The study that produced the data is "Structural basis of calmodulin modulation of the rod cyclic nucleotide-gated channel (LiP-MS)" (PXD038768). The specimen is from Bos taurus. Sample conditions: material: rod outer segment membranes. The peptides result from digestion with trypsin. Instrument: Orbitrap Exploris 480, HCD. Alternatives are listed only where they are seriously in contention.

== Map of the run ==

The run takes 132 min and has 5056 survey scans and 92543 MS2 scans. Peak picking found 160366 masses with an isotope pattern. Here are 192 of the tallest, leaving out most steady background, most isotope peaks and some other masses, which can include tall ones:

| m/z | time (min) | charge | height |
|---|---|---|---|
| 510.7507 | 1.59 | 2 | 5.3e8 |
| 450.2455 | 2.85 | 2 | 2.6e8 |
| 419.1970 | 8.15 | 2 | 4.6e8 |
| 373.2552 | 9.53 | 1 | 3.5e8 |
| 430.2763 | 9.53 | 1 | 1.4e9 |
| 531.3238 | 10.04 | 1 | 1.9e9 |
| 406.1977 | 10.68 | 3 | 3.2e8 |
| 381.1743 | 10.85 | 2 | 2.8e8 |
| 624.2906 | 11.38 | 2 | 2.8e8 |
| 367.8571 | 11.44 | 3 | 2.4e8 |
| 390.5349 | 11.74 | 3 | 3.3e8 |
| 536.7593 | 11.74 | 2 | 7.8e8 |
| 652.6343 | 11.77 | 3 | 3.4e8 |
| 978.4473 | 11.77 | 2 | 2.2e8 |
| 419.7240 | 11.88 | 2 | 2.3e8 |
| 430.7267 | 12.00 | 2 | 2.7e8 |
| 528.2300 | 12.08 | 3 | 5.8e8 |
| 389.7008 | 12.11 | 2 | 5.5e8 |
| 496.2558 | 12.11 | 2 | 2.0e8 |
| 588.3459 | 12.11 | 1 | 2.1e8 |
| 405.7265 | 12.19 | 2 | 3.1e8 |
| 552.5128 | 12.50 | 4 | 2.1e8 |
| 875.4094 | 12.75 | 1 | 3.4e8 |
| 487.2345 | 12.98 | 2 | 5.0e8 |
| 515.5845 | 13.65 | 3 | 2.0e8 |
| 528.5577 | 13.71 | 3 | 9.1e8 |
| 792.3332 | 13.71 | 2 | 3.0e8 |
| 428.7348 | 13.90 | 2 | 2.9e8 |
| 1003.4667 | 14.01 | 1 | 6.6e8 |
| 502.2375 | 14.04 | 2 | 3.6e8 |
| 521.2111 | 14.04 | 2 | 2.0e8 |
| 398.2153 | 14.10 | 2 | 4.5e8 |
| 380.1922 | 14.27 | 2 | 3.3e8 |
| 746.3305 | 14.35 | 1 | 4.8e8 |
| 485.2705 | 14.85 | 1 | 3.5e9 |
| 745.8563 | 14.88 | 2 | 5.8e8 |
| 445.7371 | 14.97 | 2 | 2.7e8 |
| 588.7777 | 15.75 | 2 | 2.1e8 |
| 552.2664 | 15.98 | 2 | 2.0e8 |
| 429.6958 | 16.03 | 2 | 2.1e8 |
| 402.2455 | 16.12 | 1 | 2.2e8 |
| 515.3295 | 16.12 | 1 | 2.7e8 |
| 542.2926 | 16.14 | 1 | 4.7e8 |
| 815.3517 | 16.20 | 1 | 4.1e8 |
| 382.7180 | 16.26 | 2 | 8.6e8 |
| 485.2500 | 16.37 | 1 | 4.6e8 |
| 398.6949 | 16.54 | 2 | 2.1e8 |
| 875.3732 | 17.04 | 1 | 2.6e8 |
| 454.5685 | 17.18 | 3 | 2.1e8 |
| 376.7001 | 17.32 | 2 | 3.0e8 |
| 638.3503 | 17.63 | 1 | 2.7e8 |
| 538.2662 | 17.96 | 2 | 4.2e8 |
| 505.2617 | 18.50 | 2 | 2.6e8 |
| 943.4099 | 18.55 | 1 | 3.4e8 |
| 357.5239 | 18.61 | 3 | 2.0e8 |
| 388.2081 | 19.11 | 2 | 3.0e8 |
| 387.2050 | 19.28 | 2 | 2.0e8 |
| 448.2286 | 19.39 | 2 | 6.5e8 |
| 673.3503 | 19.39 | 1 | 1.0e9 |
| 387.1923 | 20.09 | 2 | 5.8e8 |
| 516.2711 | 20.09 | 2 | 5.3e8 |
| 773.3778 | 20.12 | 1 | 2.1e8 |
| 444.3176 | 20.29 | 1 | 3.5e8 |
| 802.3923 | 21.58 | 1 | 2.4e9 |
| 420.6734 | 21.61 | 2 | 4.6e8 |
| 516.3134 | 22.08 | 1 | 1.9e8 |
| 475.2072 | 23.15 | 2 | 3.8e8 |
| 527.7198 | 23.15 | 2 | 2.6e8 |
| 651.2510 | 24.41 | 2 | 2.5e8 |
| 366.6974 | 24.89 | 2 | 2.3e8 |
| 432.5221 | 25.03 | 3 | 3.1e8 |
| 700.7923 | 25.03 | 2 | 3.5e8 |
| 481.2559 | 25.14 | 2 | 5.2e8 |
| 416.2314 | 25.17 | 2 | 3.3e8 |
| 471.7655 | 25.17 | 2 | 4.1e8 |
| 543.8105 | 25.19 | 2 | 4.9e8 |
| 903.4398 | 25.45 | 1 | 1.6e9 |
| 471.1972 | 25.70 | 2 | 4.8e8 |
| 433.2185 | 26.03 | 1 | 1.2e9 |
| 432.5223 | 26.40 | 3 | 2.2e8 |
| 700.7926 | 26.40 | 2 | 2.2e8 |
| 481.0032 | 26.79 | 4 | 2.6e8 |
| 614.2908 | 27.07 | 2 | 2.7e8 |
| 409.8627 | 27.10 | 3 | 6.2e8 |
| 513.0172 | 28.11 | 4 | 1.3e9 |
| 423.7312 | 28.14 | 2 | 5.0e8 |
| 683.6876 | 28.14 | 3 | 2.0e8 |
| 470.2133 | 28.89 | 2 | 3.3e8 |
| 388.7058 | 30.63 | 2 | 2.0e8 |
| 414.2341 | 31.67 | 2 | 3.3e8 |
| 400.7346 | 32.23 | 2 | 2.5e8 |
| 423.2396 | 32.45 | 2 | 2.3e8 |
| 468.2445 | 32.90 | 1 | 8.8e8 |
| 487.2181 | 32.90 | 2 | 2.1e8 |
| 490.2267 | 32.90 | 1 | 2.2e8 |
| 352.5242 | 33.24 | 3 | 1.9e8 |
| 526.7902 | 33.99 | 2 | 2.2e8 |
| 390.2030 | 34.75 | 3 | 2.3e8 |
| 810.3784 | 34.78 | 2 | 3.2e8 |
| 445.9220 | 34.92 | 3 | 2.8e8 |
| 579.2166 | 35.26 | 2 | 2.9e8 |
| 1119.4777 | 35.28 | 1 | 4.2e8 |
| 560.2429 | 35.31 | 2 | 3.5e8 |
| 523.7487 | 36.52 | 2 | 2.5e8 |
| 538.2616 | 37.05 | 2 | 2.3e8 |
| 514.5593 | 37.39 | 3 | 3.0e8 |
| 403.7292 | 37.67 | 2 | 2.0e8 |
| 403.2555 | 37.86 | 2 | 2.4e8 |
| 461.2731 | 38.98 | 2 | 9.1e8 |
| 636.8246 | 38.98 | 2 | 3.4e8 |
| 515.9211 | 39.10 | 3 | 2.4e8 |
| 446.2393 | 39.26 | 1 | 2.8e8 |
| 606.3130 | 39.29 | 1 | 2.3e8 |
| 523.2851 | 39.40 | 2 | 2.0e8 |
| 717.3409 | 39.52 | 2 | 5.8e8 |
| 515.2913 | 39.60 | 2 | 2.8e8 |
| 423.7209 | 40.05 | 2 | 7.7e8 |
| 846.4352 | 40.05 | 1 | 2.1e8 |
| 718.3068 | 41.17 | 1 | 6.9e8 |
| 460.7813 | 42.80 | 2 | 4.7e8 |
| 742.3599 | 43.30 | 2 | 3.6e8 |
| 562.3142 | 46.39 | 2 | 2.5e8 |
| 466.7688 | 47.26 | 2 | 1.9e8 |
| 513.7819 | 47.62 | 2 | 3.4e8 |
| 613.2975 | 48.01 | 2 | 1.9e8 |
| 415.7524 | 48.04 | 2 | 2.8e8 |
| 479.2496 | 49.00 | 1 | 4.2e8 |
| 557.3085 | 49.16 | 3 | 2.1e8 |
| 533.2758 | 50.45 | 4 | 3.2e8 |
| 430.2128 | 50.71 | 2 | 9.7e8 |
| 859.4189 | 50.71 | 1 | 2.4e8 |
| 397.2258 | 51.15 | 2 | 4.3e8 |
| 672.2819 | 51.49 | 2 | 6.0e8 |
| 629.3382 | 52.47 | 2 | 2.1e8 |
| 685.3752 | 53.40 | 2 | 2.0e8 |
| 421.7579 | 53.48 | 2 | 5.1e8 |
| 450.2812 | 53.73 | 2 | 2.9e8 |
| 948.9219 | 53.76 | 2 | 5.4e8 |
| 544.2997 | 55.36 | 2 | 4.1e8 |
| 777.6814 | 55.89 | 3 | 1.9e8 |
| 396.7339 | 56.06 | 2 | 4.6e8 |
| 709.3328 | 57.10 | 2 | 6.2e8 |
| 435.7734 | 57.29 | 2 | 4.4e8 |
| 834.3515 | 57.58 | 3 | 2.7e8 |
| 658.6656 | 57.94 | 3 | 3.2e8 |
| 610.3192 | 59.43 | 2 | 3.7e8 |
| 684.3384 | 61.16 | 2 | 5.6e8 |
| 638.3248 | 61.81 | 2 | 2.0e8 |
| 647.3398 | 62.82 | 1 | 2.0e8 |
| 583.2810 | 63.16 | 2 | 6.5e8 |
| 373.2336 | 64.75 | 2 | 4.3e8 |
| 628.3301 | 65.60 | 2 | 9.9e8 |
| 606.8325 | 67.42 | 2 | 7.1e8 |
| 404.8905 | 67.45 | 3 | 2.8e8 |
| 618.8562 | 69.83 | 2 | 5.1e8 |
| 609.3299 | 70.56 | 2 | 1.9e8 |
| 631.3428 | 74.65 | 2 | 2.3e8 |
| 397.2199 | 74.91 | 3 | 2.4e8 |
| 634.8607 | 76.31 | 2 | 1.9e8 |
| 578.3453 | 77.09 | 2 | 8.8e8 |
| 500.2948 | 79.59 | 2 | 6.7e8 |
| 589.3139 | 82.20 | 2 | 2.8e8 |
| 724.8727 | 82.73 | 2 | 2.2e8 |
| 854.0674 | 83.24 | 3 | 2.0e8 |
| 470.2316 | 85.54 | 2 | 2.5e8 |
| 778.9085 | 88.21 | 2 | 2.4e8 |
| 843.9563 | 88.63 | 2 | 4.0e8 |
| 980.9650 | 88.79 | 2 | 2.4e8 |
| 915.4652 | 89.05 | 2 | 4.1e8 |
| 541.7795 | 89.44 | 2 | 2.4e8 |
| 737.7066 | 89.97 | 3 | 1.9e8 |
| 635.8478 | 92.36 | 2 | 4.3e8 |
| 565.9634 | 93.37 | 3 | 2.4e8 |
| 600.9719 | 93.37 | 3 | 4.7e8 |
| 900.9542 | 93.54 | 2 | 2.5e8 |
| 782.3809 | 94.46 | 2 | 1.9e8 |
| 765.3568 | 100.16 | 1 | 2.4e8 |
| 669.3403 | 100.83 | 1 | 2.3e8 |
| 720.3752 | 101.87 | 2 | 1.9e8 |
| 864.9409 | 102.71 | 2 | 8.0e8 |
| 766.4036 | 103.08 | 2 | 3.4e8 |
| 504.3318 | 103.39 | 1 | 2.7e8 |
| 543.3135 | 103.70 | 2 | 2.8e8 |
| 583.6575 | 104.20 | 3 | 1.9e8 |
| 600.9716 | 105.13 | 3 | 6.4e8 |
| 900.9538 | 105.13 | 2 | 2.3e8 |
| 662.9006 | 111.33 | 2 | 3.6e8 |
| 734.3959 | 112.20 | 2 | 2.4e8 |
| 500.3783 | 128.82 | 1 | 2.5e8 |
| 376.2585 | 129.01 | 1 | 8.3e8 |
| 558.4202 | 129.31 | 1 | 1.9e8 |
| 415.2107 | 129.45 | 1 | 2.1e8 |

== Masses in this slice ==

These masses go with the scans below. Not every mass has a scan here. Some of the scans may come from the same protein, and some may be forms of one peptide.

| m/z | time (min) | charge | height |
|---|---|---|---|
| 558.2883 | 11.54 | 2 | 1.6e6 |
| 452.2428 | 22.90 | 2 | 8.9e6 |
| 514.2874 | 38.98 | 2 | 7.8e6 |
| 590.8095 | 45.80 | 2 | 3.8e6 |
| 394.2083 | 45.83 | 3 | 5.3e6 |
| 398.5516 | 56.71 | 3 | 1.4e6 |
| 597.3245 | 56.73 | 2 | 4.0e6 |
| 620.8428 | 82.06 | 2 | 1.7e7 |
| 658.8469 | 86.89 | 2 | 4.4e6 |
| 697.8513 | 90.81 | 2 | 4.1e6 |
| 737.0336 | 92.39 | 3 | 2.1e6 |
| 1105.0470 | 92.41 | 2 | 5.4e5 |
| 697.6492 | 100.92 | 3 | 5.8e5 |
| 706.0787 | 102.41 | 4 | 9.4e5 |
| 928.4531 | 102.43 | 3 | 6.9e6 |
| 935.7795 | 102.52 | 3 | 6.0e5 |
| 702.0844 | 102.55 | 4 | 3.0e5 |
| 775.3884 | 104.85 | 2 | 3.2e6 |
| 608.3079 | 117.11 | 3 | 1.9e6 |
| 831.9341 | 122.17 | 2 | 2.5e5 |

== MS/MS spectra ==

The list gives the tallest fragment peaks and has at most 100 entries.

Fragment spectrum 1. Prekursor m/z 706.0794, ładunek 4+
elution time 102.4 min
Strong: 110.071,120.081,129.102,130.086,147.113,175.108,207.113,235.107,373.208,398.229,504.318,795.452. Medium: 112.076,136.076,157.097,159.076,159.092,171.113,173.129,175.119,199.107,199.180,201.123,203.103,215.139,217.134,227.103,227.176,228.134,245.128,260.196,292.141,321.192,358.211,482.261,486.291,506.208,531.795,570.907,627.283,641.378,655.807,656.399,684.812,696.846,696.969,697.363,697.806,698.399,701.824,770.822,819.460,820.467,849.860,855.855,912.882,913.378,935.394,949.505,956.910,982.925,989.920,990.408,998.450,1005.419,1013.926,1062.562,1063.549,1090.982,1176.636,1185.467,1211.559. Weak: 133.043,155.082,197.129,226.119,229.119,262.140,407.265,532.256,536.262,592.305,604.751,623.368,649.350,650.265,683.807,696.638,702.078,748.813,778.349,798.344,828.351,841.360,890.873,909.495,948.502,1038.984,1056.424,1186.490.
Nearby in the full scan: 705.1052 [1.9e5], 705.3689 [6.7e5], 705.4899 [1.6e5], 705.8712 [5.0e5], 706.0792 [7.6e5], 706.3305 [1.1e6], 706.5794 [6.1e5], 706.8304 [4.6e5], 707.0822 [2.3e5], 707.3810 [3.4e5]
Explained peaks: 130.086 (y1-NH3), 504.318 (y4), 110.071 (imm(H)), 175.108 (a2), 129.102 (y1-H2O), 120.081 (imm(F)), 795.452 (y7), 147.113 (y1), 398.229 (y7(2+)), 203.103 (b2), 260.196 (y2), 698.399 (y6), 159.092 (imm(W)), 641.378 (y5), 358.211 (int. PFI), 701.824 (precursor-NH3(4+)), 292.141 (int. PGH), 696.846 (y13-NH3(2+)), 321.192 (y5(2+)), 649.350 (int. PGHPFI), 702.078 (precursor-NH3(4+) M+1), 909.495 (y8), 407.265 (y3), 1038.984 (y18(2+)), 536.262 (int. PGHPF), 133.043 (imm(C(cam)))
Likeliest peptide: TTPTGWTLDQC[Carbamidomethyl]IQTGVDNPGHPFIK with a calcium ion in place of two protons (+37.947 Da) (unlocalised), probability 0.40
Protein: Creatine kinase U-type, mitochondrial (CKMT1, Q9TTK8), if the peptide is right

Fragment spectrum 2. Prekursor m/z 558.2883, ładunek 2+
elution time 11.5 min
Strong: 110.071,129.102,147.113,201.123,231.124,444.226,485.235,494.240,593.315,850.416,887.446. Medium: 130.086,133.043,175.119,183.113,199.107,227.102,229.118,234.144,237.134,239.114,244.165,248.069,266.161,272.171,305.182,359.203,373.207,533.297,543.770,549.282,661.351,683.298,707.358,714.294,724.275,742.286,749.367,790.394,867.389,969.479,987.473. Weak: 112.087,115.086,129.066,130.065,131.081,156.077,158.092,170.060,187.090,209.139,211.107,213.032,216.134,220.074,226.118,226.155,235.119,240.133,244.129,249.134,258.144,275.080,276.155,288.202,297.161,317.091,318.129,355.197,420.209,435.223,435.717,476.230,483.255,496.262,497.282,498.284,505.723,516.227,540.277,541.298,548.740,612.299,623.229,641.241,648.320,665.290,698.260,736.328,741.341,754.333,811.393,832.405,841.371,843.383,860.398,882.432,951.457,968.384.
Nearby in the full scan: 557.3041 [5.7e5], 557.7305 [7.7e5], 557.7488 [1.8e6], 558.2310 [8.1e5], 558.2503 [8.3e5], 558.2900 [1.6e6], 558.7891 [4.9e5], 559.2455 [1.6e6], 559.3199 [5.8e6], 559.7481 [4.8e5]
Explained peaks: 129.102 (y1-H2O), 110.071 (imm(H)), 850.416 (y8), 147.113 (y1), 485.235 (b9(2+)), 494.240 (y9(2+)), 130.086 (y1-NH3), 234.144 (y2), 305.182 (y3), 987.473 (y9), 749.367 (y7), 266.161 (b2), 549.282 (precursor-H2O(2+)), 533.297 (y5), 258.144 (y5-H2O(2+)), 249.134 (b2-NH3), 832.405 (y8-H2O), 216.134 (y2-H2O), 811.393 (b7), 420.209 (y4), 476.230 (b9-H2O(2+)), 648.320 (y6), 951.457 (b9-H2O), 882.432 (b8), 318.129 (int. TTD)
Likeliest peptide: KHTTDLDASK, probability 0.99
Protein: Creatine kinase U-type, mitochondrial (CKMT1, Q9TTK8)

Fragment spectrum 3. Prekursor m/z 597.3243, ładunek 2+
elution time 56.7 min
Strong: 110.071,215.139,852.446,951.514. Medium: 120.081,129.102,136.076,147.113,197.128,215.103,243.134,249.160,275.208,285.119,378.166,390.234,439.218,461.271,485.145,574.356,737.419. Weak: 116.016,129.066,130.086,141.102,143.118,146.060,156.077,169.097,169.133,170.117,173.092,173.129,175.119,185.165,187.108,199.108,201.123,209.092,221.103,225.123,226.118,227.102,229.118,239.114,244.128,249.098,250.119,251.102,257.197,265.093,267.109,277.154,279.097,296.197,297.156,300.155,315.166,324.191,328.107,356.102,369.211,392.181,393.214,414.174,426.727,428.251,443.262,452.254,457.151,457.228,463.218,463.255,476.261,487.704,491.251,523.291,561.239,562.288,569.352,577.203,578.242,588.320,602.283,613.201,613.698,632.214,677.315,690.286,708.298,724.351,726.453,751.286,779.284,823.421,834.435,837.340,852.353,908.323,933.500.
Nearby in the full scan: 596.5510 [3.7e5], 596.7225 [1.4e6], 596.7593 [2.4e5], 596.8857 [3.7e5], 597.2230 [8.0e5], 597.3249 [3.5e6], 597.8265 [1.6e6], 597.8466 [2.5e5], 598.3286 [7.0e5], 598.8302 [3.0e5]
Explained peaks: 215.139 (a2), 852.446 (y7), 951.514 (y8), 136.076 (imm(Y)), 129.102 (y1-H2O), 737.419 (y6), 275.208 (y2), 243.134 (b2), 461.271 (y4), 574.356 (y5), 215.103 (int. VD), 249.160 (int. YI-CO), 147.113 (y1), 439.218 (b4-H2O), 390.234 (y3), 378.166 (int. VDY), 225.123 (b2-H2O), 244.128 (int. DK), 279.097 (int. DY), 392.181 (int. DYI), 463.218 (int. DYIA), 130.086 (y1-NH3), 476.261 (y8(2+)), 324.191 (b3-H2O), 315.166 (int. ADK), 834.435 (y7-H2O), 251.102 (int. DY-CO), 187.108 (int. VD-CO), 588.320 (precursor-H2O(2+)), 277.154 (int. YI), 257.197 (y2-H2O), 933.500 (y8-H2O), 426.727 (y7(2+)), 300.155 (int. IAD), 443.262 (y4-H2O), 369.211 (y6(2+)), 457.228 (b4), 491.251 (int. IVDY), 602.283 (b5-H2O), 428.251 (int. IADK)
Likeliest peptide: EIVDYIADKK, probability 0.99
Protein: Acyl carrier protein, mitochondrial (NDUFAB1, P52505)

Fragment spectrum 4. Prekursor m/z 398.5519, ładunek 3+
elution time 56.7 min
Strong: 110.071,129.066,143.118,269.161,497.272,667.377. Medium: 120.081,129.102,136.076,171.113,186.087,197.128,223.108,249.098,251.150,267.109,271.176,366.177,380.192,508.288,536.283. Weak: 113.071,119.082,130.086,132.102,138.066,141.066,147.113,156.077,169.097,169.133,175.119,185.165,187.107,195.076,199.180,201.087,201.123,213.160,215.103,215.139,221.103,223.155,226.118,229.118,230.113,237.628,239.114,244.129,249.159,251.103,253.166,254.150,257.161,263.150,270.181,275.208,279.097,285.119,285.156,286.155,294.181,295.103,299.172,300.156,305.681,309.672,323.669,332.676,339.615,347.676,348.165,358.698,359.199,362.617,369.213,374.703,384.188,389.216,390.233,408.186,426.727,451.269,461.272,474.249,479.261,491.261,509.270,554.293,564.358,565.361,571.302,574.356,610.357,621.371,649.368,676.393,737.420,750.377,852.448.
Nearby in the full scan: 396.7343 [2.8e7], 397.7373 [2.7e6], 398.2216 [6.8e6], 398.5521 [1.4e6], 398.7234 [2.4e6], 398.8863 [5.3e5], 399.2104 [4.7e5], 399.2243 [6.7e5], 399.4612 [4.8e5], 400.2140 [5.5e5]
Same neutral mass as scan 3, in a different charge state and at about the same time. Shared peaks include scan 3's y2, y3, y4, y5, y6, y6(2+), y7 and y7(2+).
Explained peaks: 136.076 (imm(Y)), 129.102 (y1-H2O), 461.272 (y4), 275.208 (y2), 215.139 (a2), 147.113 (y1), 574.356 (y5), 852.448 (y7), 130.086 (y1-NH3), 737.420 (y6), 187.107 (y3-NH3(2+)), 390.233 (y3), 369.213 (y6(2+)), 426.727 (y7(2+))
Likeliest peptide: EIVDYIADKK, probability 0.90
Protein: Acyl carrier protein, mitochondrial (NDUFAB1, P52505)

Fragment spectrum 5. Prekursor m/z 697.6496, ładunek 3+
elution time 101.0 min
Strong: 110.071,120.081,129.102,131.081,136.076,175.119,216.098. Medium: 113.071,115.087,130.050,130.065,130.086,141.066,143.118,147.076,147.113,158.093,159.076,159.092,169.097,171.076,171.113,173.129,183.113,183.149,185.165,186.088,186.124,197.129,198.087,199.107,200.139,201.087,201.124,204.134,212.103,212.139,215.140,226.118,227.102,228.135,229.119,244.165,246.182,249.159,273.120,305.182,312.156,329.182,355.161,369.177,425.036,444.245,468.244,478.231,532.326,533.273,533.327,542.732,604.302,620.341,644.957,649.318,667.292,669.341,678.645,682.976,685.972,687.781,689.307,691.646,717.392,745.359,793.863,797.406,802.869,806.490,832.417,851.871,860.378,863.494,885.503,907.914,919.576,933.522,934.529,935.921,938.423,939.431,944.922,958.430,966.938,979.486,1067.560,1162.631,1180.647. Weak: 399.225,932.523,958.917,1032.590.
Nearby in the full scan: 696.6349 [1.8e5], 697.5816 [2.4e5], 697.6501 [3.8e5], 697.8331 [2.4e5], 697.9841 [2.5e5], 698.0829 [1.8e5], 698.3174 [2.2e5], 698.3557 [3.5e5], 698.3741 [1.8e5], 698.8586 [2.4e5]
Explained peaks: 120.081 (imm(F)), 175.119 (y1), 216.098 (b3), 131.081 (a2), 159.076 (b2), 604.302 (y5), 717.392 (y6), 979.486 (y8), 141.066 (b2-H2O), 644.957 (y19(3+)), 860.378 (y16(2+)), 273.120 (b4), 832.417 (y7), 966.938 (y19(2+)), 678.645 (y20(3+)), 198.087 (b3-H2O), 851.871 (y16-NH3(2+)), 158.093 (y1-NH3), 958.430 (y19-NH3(2+)), 691.646 (precursor-H2O(3+)), 938.423 (y18(2+))
Likeliest peptide: GTGGVDTAATGSVFDISNLDR plus a calcium ion in place of two protons (+37.947 Da), site not determined, probability 0.40
Protein: Creatine kinase U-type, mitochondrial (CKMT1, Q9TTK8), if the peptide is right

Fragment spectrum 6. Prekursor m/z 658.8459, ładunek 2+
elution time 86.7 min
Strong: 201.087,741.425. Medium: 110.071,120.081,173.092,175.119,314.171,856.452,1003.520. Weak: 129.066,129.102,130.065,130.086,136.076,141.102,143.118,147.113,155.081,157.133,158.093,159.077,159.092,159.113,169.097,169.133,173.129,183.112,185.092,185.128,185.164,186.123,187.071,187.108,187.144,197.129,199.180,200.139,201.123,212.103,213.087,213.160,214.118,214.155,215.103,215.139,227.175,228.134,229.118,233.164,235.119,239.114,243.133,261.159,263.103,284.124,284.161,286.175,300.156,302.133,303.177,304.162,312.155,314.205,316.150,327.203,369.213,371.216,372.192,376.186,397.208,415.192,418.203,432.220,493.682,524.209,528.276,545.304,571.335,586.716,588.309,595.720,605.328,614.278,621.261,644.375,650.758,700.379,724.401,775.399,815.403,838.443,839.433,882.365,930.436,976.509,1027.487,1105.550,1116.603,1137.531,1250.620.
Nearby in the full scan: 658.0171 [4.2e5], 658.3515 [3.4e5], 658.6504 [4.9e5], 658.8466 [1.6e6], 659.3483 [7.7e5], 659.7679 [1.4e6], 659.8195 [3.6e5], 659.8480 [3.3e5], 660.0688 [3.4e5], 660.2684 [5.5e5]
Explained peaks: 741.425 (y6), 201.087 (b2), 856.452 (y7), 1003.520 (y8), 173.092 (a2), 120.081 (imm(F)), 314.171 (b3), 175.119 (y1), 233.164 (int. LF-CO), 1116.603 (y9), 376.186 (int. LFD), 545.304 (y4), 215.139 (int. EL-CO), 185.164 (int. VI-CO), 371.216 (y6(2+)), 432.220 (y3), 197.129 (int. PV), 261.159 (int. LF), 724.401 (y6-NH3), 169.133 (int. PV-CO), 213.160 (int. VI), 644.375 (y5), 263.103 (int. FD), 243.133 (int. EL), 185.092 (int. DP-CO), 213.087 (int. DP), 286.175 (a3), 158.093 (y1-NH3), 838.443 (y7-H2O), 304.162 (y2), 312.155 (int. DPV), 415.192 (y3-NH3), 839.433 (y7-NH3), 528.276 (y4-NH3)
Likeliest peptide: AELFDPVIQER, probability 0.99
Protein: Creatine kinase U-type, mitochondrial (CKMT1, Q9TTK8)

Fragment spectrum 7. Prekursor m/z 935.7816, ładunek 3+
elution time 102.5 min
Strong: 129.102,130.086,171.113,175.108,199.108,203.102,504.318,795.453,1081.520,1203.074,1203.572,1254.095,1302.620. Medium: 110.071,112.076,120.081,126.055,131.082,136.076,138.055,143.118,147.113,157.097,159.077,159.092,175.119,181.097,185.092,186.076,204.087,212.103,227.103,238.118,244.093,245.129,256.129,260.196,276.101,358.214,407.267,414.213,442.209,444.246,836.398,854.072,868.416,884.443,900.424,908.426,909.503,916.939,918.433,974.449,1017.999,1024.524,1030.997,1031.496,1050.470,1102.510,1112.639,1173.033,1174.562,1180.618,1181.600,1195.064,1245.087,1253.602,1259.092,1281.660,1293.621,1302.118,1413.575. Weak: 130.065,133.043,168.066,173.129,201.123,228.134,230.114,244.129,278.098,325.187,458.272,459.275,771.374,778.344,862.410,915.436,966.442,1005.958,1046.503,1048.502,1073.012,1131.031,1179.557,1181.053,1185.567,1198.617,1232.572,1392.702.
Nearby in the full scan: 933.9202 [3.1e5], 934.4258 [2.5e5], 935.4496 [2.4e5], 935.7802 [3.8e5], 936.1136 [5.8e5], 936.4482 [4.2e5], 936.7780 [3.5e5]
Explained peaks: 504.318 (y4), 1203.572 (y21(2+) M+1), 175.108 (a2), 1302.620 (y23(2+) M+1), 130.086 (y1-NH3), 1254.095 (y22(2+) M+1), 203.102 (b2), 795.453 (y7), 1203.074 (y21(2+)), 1081.520 (y19(2+)), 129.102 (y1-H2O), 1031.496 (y18(2+) M+1), 868.416 (y23(3+)), 159.092 (imm(W)), 1302.118 (y23(2+)), 1253.602 (y22(2+)), 147.113 (y1), 110.071 (imm(H)), 1024.524 (y9), 238.118 (int. PTG-H2O), 1281.660 (y12), 1180.618 (y11), 909.503 (y8), 260.196 (y2), 120.081 (imm(F)), 256.129 (int. PTG), 974.449 (y17(2+)), 1174.562 (y20(2+)), 185.092 (b2-H2O), 1030.997 (y18(2+)), 442.209 (int. PTGW), 1293.621 (y23-NH3(2+)), 1245.087 (y22-NH3(2+)), 358.214 (int. PFI), 407.267 (y3), 133.043 (imm(C(cam))), 1392.702 (y13-NH3), 1073.012 (y19-NH3(2+))
Likeliest peptide: TTPTGWTLDQC[Carbamidomethyl]IQTGVDNPGHPFIK with a sodium ion in place of a proton (+21.982 Da) (unlocalised), probability 0.90
Protein: Creatine kinase U-type, mitochondrial (CKMT1, Q9TTK8)

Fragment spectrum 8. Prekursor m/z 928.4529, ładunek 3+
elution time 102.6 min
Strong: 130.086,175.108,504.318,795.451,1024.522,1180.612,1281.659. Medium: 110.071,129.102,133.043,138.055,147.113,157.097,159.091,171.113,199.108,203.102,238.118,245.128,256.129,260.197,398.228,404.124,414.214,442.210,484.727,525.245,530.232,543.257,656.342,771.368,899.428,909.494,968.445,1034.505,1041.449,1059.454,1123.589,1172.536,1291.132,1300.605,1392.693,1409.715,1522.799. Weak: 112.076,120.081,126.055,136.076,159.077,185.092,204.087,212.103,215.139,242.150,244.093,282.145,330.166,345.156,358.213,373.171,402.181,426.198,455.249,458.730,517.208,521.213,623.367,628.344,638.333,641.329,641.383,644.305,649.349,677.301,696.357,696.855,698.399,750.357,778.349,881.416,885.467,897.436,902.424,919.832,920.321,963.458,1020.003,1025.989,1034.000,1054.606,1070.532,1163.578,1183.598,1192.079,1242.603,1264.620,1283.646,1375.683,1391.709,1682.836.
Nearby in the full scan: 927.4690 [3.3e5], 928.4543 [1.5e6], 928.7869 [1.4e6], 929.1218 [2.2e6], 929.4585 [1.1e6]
Relative to scan 7, this peptide measures about 21.99 Da lighter. Recurring here: scan 7's y1, y2, y4, y7, y8, y9, y11 and y12. Shifted by that mass, divided by the ion's charge: that scan's y17(2+) to 963.458, y18(2+) to 1020.003, y19(2+) to 1070.532, y20(2+) to 1163.578, y21(2+) to 1192.079.
Explained peaks: 504.318 (y4), 795.451 (y7), 1281.659 (y12), 130.086 (y1-NH3), 1180.612 (y11), 175.108 (a2), 1024.522 (y9), 909.494 (y8), 203.102 (b2), 129.102 (y1-H2O), 199.108 (int. TP), 1409.715 (y13), 1392.693 (y13-NH3), 171.113 (int. TP-CO), 656.342 (int. PTGWTL), 110.071 (imm(H)), 133.043 (imm(C(cam))), 543.257 (int. PTGWT), 256.129 (int. PTG), 147.113 (y1), 442.210 (int. PTGW), 157.097 (int. GV), 260.197 (y2), 1123.589 (y10), 238.118 (int. PTG-H2O), 1291.132 (y23(2+)), 398.228 (y7(2+)), 245.128 (int. PF), 404.124 (int. DQC[Carbamidomethyl]), 159.091 (imm(W)), 1522.799 (y14), 120.081 (imm(F)), 1391.709 (y13-H2O), 402.181 (int. QC[Carbamidomethyl]I), 1020.003 (y18(2+)), 1070.532 (y19(2+)), 212.103 (int. NP), 1682.836 (y15), 244.093 (int. DQ), 1163.578 (y20(2+)), 1192.079 (y21(2+)), 644.305 (b6), 698.399 (y6), 185.092 (b2-H2O), 215.139 (int. TL), 696.855 (y13-NH3(2+)), 897.436 (y16-NH3(2+)), 649.349 (int. PGHPFI), 455.249 (y8(2+)), 159.077 (int. TG), 1242.603 (y22(2+)), 358.213 (int. PFI), 963.458 (y17(2+)), 641.329 (y12(2+)), 426.198 (int. VDNP), 517.208 (int. LDQC[Carbamidomethyl]), 1264.620 (y12-NH3), 696.357 (y13-H2O(2+)), 242.150 (int. IQ), 330.166 (int. TLD), 641.383 (y5), 345.156 (int. TGW), 282.145 (b3-H2O), 373.171 (int. TGVD)
Likeliest peptide: TTPTGWTLDQC[Carbamidomethyl]IQTGVDNPGHPFIK, probability 0.99
Protein: Creatine kinase U-type, mitochondrial (CKMT1, Q9TTK8)

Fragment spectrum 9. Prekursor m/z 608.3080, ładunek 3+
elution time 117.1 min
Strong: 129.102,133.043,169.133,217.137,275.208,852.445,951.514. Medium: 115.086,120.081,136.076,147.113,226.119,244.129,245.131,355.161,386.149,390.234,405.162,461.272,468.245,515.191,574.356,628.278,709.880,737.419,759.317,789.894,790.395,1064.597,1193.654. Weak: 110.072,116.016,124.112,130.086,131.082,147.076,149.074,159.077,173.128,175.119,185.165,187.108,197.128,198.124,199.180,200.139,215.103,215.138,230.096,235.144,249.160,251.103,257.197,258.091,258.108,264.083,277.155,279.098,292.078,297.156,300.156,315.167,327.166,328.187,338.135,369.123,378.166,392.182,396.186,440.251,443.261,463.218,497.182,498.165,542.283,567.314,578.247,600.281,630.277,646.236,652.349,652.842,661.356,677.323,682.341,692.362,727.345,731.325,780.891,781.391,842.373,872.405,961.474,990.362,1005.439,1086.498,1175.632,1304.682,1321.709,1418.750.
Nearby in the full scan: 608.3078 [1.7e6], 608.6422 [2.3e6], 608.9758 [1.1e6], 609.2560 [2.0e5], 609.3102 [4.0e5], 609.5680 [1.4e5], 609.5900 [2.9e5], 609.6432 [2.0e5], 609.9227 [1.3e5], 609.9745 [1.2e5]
Against scan 3, this peptide measures about 629.27 Da heavier. The peaks in common include scan 3's y1, y2, y3, y4, y5, y6, y7 and y8. Shifted by that mass: scan 3's b2 to 872.405 (b7 here), b4 to 1086.498 (b9 here).
Explained peaks: 217.137 (a2), 133.043 (imm(C(cam))), 852.445 (y7), 951.514 (y8), 129.102 (y1-H2O), 275.208 (y2), 355.161 (int. PQE), 226.119 (int. PQ), 136.076 (imm(Y)), 461.272 (y4), 709.880 (y12(2+)), 737.419 (y6), 515.191 (int. C[Carbamidomethyl]PQE), 759.317 (b6), 245.131 (b2), 574.356 (y5), 405.162 (b3), 1064.597 (y9), 468.245 (int. PQEI), 790.395 (y13(2+) M+1), 390.234 (y3), 386.149 (int. C[Carbamidomethyl]PQ), 147.113 (y1), 789.894 (y13(2+)), 244.129 (int. DK), 292.078 (int. MC[Carbamidomethyl]), 130.086 (y1-NH3), 198.124 (int. PQ-CO), 781.391 (y13-H2O(2+) M+1), 630.277 (b5), 378.166 (int. VDY), 1418.750 (y12), 1304.682 (y11-NH3), 251.103 (int. DY-CO), 279.098 (int. DY), 652.842 (y11-NH3(2+)), 258.091 (int. C[Carbamidomethyl]P), 258.108 (int. QE), 463.218 (int. DYIA), 249.160 (int. YI-CO), 872.405 (b7), 315.167 (int. ADK), 780.891 (y13-H2O(2+)), 1321.709 (y11), 257.197 (y2-H2O), 682.341 (int. PQEIVD), 300.156 (int. IAD), 215.103 (int. VD), 652.349 (y11-H2O(2+)), 661.356 (y11(2+)), 392.182 (int. DYI), 1175.632 (y10-H2O), 328.187 (int. IVD), 567.314 (int. PQEIV), 1086.498 (b9), 230.096 (int. C[Carbamidomethyl]P-CO), 277.155 (int. YI), 264.083 (int. MC[Carbamidomethyl]-CO), 731.325 (a6), 443.261 (y4-H2O), 187.108 (y3-NH3(2+))
Likeliest peptide: LMC[Carbamidomethyl]PQEIVDYIADKK, probability 0.99
Protein: Acyl carrier protein, mitochondrial (NDUFAB1, P52505)

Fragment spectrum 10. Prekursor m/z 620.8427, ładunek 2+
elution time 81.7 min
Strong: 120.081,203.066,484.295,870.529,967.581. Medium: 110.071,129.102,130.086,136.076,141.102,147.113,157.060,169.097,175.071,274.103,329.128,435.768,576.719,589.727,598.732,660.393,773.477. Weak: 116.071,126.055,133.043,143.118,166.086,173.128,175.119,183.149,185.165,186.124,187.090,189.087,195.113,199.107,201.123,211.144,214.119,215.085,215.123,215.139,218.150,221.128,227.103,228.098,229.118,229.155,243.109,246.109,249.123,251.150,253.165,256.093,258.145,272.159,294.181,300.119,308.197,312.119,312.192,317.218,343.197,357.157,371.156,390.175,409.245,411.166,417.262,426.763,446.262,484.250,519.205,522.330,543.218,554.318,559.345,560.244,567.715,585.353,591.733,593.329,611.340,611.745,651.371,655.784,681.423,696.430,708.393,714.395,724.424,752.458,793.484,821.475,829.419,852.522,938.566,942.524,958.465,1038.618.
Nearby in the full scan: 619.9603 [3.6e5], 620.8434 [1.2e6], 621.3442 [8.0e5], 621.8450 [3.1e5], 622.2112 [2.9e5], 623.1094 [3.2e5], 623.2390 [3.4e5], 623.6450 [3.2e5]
Explained peaks: 484.295 (y9(2+)), 870.529 (y8), 203.066 (b2), 967.581 (y9), 435.768 (y8(2+)), 129.102 (y1-H2O), 147.113 (y1), 660.393 (y6), 274.103 (b3), 773.477 (y7), 130.086 (y1-NH3), 175.071 (a2), 141.102 (int. AP-CO), 169.097 (int. AP), 183.149 (int. PL-CO), 651.371 (int. PPLTLE), 211.144 (int. PL), 317.218 (y3), 559.345 (y5), 446.262 (y4), 611.340 (int. PLTLEG), 312.192 (int. PLT), 215.139 (int. LT), 554.318 (int. PLTLE), 1038.618 (y10), 852.522 (y8-H2O), 426.763 (y8-H2O(2+)), 256.093 (b3-H2O), 294.181 (int. PLT-H2O), 308.197 (int. PPL), 246.109 (a3), 371.156 (b4), 195.113 (int. PP), 409.245 (int. PPLT), 522.330 (int. PPLTL)
Likeliest peptide: SDAPPLTLEGIK, probability 0.99
Protein: Acyl carrier protein, mitochondrial (NDUFAB1, P52505)

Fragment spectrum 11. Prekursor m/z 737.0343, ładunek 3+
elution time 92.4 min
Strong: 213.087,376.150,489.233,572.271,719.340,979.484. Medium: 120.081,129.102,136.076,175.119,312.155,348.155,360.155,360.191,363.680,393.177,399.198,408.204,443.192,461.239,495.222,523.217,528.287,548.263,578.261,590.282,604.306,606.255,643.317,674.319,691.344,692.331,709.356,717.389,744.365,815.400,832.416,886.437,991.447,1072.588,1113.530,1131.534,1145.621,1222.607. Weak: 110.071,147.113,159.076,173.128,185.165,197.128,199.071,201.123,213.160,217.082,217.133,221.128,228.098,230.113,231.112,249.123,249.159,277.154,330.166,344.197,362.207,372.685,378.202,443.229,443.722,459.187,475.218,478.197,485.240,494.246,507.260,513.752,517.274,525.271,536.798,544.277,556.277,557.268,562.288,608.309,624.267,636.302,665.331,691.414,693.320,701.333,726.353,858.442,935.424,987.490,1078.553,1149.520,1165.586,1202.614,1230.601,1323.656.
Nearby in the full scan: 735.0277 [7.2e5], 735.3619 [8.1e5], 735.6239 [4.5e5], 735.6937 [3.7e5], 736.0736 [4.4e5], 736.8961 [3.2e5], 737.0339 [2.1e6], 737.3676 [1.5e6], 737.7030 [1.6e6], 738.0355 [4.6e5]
Explained peaks: 979.484 (y8), 120.081 (imm(F)), 886.437 (b10), 832.416 (y7), 815.400 (b9), 717.389 (y6), 604.306 (y5), 1113.530 (b13-H2O), 175.119 (y1), 399.198 (b9-H2O(2+)), 643.317 (b7), 1222.607 (y11), 744.365 (b8), 1131.534 (b13), 408.204 (b9(2+)), 363.680 (b8-H2O(2+)), 528.287 (b6), 513.752 (b12-H2O(2+)), 443.722 (b10(2+)), 726.353 (b8-H2O), 1078.553 (y9), 485.240 (b11-H2O(2+)), 372.685 (b8(2+)), 557.268 (b13-H2O(2+)), 1165.586 (y10), 494.246 (b11(2+)), 230.113 (int. ATG), 858.442 (a10), 517.274 (y4), 1202.614 (a14), 1323.656 (y12), 987.490 (b11), 1230.601 (b14)
Likeliest peptide: RGTGGVDTAATGSVFDISNLDR, probability 0.99
Protein: Creatine kinase U-type, mitochondrial (CKMT1, Q9TTK8)

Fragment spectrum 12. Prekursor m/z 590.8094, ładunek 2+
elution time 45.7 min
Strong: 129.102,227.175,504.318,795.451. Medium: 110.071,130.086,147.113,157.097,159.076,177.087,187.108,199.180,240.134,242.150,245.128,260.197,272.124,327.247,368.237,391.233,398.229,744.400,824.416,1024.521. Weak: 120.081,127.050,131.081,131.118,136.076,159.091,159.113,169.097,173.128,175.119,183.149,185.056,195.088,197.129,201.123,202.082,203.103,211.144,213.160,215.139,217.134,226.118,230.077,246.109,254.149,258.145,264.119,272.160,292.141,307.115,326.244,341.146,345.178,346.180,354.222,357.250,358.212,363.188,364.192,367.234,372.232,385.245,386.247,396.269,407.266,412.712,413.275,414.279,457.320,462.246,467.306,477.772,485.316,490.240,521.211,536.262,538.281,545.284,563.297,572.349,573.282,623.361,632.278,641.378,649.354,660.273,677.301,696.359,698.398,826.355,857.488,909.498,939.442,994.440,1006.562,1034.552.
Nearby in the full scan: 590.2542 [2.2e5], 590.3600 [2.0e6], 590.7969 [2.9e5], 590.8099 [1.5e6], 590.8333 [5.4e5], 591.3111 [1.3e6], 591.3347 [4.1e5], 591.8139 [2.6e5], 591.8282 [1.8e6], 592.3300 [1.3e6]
Against scan 8, this peptide measures about 1602.73 Da lighter. Recurring here: scan 8's y2, y4, y5, y6, y7, y7(2+), y8 and y9.
Explained peaks: 129.102 (a2), 795.451 (y7), 504.318 (y4), 147.113 (y1), 157.097 (b2), 110.071 (imm(H)), 398.229 (y7(2+)), 130.086 (y1-NH3), 272.124 (b3), 1024.521 (y9), 260.197 (y2), 120.081 (imm(F)), 698.398 (y6), 536.262 (int. PGHPF), 677.301 (b7), 292.141 (int. PGH), 641.378 (y5), 909.498 (y8), 358.212 (int. PFI), 407.266 (y3), 660.273 (b7-NH3)
Likeliest peptide: GVDNPGHPFIK, probability 0.99
Protein: Creatine kinase U-type, mitochondrial (CKMT1, Q9TTK8) (or a close relative)

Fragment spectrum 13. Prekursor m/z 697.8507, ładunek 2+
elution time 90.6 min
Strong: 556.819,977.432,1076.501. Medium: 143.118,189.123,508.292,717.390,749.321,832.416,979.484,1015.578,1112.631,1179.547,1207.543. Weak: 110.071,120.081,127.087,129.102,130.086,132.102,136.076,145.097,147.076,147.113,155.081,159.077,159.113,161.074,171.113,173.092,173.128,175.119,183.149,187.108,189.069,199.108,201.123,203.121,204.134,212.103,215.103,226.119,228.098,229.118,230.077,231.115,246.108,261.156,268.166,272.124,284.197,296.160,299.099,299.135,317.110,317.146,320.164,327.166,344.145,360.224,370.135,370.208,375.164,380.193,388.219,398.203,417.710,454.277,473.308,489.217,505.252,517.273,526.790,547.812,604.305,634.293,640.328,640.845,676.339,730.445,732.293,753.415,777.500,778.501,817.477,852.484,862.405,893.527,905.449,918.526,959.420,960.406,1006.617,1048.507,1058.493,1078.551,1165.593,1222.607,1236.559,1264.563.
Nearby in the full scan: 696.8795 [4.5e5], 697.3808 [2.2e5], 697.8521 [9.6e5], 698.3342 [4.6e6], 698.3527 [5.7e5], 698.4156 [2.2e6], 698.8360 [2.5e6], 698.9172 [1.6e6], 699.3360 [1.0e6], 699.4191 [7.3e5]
Against scan 11, the neutral mass is about 814.39 Da lighter. Recurring here: that scan's y4, y5, y6, y7, y8, y9, y10 and y11. Moved by the same mass: scan 11's b11 to 173.092 (b2 here), b13 to 317.146 (b4 here).
Explained peaks: 979.484 (y8), 832.416 (y7), 717.390 (y6), 604.305 (y5), 175.119 (y1), 1222.607 (y11), 120.081 (imm(F)), 1078.551 (y9), 299.135 (b4-H2O), 173.092 (b2), 212.103 (b3-H2O), 145.097 (a2), 317.146 (b4), 1165.593 (y10), 398.203 (b5-H2O), 155.081 (b2-H2O), 517.273 (y4)
Likeliest peptide: ATGSVFDISNLDR, probability 0.99
Protein: Creatine kinase U-type, mitochondrial (CKMT1, Q9TTK8)

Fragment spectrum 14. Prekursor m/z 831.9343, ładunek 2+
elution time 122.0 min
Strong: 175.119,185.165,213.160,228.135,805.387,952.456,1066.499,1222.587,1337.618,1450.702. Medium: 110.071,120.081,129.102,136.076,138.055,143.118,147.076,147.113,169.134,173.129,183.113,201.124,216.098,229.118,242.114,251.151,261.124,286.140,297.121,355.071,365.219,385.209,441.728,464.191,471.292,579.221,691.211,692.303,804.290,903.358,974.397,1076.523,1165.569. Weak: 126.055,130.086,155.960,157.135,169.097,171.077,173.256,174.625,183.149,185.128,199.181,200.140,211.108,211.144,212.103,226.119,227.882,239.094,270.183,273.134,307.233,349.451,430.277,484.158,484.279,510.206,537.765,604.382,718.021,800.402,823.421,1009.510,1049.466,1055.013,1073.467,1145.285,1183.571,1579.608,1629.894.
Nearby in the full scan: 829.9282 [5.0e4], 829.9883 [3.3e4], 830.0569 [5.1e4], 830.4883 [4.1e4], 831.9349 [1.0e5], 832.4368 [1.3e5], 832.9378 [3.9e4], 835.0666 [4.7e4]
Explained peaks: 1066.499 (y8), 185.165 (a2), 213.160 (b2), 1337.618 (y11), 1222.587 (y10), 1450.702 (y12), 952.456 (y7), 805.387 (y6), 175.119 (y1), 692.303 (y5), 120.081 (imm(F)), 579.221 (y4), 464.191 (y3), 286.140 (int. IDG), 229.118 (int. ID), 201.124 (int. ID-CO), 385.209 (int. VIDG), 1165.569 (y9), 823.421 (precursor-NH3(2+)), 1049.466 (y8-NH3)
Likeliest peptide: LVIDGVNFLIDC[Carbamidomethyl]ER, probability 0.90
Protein: Creatine kinase U-type, mitochondrial (CKMT1, Q9TTK8)

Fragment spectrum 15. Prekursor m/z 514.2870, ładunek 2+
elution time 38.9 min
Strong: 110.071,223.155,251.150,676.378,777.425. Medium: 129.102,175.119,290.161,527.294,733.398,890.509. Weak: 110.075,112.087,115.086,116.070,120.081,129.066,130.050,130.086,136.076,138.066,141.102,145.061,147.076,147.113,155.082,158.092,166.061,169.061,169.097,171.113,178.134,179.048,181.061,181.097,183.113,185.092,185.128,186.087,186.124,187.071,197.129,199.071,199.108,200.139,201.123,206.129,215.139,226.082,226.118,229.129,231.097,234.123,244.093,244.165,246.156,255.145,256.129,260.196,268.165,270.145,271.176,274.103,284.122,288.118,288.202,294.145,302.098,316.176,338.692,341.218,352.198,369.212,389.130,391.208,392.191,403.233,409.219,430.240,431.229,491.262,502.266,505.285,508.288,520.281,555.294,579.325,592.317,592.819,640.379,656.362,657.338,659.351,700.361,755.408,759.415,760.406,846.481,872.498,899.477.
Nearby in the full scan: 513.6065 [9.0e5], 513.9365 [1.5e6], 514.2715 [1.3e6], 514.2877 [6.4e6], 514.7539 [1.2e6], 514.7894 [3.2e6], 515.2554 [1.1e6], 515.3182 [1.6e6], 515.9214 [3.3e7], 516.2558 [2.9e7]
Explained peaks: 110.071 (imm(H)), 777.425 (y7), 251.150 (b2), 223.155 (a2), 676.378 (y6), 890.509 (y8), 175.119 (y1), 352.198 (b3), 759.415 (y7-H2O), 136.076 (imm(Y)), 760.406 (y7-NH3), 169.097 (int. PA), 268.165 (int. PAV), 392.191 (y3-NH3), 659.351 (y6-NH3), 505.285 (precursor-H2O(2+)), 215.139 (int. LT), 369.212 (int. TPAV), 579.325 (y5), 338.692 (y6(2+)), 270.145 (int. TPA), 508.288 (y4), 409.219 (y3), 872.498 (y8-H2O), 158.092 (y1-NH3), 197.129 (int. LT-H2O), 171.113 (int. AV), 199.108 (int. TP), 112.087 (imm(R-NH3)), 431.229 (int. PAVY), 229.129 (y2-NH3), 181.097 (int. TP-H2O), 141.102 (int. PA-CO), 502.266 (int. PAVYA), 246.156 (y2), 491.262 (y4-NH3), 391.208 (y3-H2O)
Likeliest peptide: HLTPAVYAR, probability 0.99
Protein: Creatine kinase U-type, mitochondrial (CKMT1, Q9TTK8)

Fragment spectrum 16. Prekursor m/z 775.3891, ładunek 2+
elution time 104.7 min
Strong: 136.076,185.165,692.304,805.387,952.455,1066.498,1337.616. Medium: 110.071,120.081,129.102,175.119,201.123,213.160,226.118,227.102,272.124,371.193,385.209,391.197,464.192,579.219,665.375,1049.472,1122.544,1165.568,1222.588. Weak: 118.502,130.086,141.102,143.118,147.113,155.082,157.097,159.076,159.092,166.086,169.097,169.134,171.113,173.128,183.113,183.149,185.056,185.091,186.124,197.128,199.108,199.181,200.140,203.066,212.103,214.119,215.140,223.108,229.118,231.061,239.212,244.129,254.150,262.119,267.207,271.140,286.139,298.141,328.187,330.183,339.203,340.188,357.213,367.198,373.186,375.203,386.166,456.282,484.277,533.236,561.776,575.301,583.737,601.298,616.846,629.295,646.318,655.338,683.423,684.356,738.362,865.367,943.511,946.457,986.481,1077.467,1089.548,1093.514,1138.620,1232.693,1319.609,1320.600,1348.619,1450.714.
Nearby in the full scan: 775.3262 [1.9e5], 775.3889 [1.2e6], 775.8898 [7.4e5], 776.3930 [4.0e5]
Against scan 14, this peptide measures about 113.09 Da lighter. Recurring here: scan 14's y4, y5, y6, y7, y8, y9, y10 and y11.
Explained peaks: 1066.498 (y8), 1337.616 (y11), 185.165 (a2), 805.387 (y6), 692.304 (y5), 952.455 (y7), 579.219 (y4), 1222.588 (y10), 464.192 (y3), 120.081 (imm(F)), 213.160 (b2), 129.102 (int. GV-CO), 385.209 (b4), 272.124 (int. DGV), 175.119 (y1), 1049.472 (y8-NH3), 1165.568 (y9), 201.123 (int. ID-CO), 229.118 (int. ID), 286.139 (int. IDG), 262.119 (int. NF), 1320.600 (y11-NH3), 328.187 (b3), 456.282 (a5), 375.203 (int. NFL), 357.213 (a4), 157.097 (int. GV), 484.277 (b5), 186.124 (int. VN-CO), 214.119 (int. VN), 386.166 (int. DGVN), 367.198 (b4-H2O), 271.140 (int. GVN), 1319.609 (y11-H2O)
Likeliest peptide: VIDGVNFLIDC[Carbamidomethyl]ER, probability 0.99
Protein: Creatine kinase U-type, mitochondrial (CKMT1, Q9TTK8)

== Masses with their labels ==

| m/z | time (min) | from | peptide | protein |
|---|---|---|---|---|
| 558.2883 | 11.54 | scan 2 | KHTTDLDASK | CKMT1 |
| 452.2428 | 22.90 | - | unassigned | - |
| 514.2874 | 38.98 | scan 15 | HLTPAVYAR | CKMT1 |
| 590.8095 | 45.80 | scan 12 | GVDNPGHPFIK | CKMT1 (or a close relative) |
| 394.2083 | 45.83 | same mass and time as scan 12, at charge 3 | GVDNPGHPFIK | CKMT1 (or a close relative) |
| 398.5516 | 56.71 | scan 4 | EIVDYIADKK | NDUFAB1 |
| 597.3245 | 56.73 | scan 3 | EIVDYIADKK | NDUFAB1 |
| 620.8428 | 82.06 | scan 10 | SDAPPLTLEGIK | NDUFAB1 |
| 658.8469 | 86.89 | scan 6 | AELFDPVIQER | CKMT1 |
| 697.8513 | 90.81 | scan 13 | ATGSVFDISNLDR | CKMT1 |
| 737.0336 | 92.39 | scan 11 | RGTGGVDTAATGSVFDISNLDR | CKMT1 |
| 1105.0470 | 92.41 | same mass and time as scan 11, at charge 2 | RGTGGVDTAATGSVFDISNLDR | CKMT1 |
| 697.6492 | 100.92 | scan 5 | GTGGVDTAATGSVFDISNLDR and a calcium ion in place of two protons (+37.947 Da), position not fixed by the fragments (only a guess) | CKMT1, if the peptide is right |
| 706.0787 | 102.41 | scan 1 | TTPTGWTLDQC[Carbamidomethyl]IQTGVDNPGHPFIK plus a calcium ion in place of two protons (+37.947 Da), site not determined (only a guess) | CKMT1, if the peptide is right |
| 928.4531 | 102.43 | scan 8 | TTPTGWTLDQC[Carbamidomethyl]IQTGVDNPGHPFIK | CKMT1 |
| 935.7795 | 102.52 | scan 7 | TTPTGWTLDQC[Carbamidomethyl]IQTGVDNPGHPFIK, carrying a sodium ion in place of a proton (+21.982 Da) at an undetermined site | CKMT1 |
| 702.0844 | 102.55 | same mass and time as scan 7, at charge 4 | TTPTGWTLDQC[Carbamidomethyl]IQTGVDNPGHPFIK + a sodium ion in place of a proton (+21.982 Da) (site open) | CKMT1 |
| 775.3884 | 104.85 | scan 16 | VIDGVNFLIDC[Carbamidomethyl]ER | CKMT1 |
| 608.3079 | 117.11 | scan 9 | LMC[Carbamidomethyl]PQEIVDYIADKK | NDUFAB1 |
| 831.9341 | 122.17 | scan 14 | LVIDGVNFLIDC[Carbamidomethyl]ER | CKMT1 |

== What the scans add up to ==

- Scans 2, 6, 7, 8, 11, 12, 13, 14, 15 and 16: 9 peptides of Creatine kinase U-type, mitochondrial (CKMT1, Q9TTK8). These scans cover residues 66-74, 79-103, 119-129, 139-148, 353-374 and 385-398 of its 416 residues. 1 of the peptides could also come from a close relative. Scans 1 and 5 may belong here too.
- Scans 3, 4, 9 and 10: 3 peptides of Acyl carrier protein, mitochondrial (NDUFAB1, P52505). These scans cover residues 69-80 and 138-152 of its 156 residues.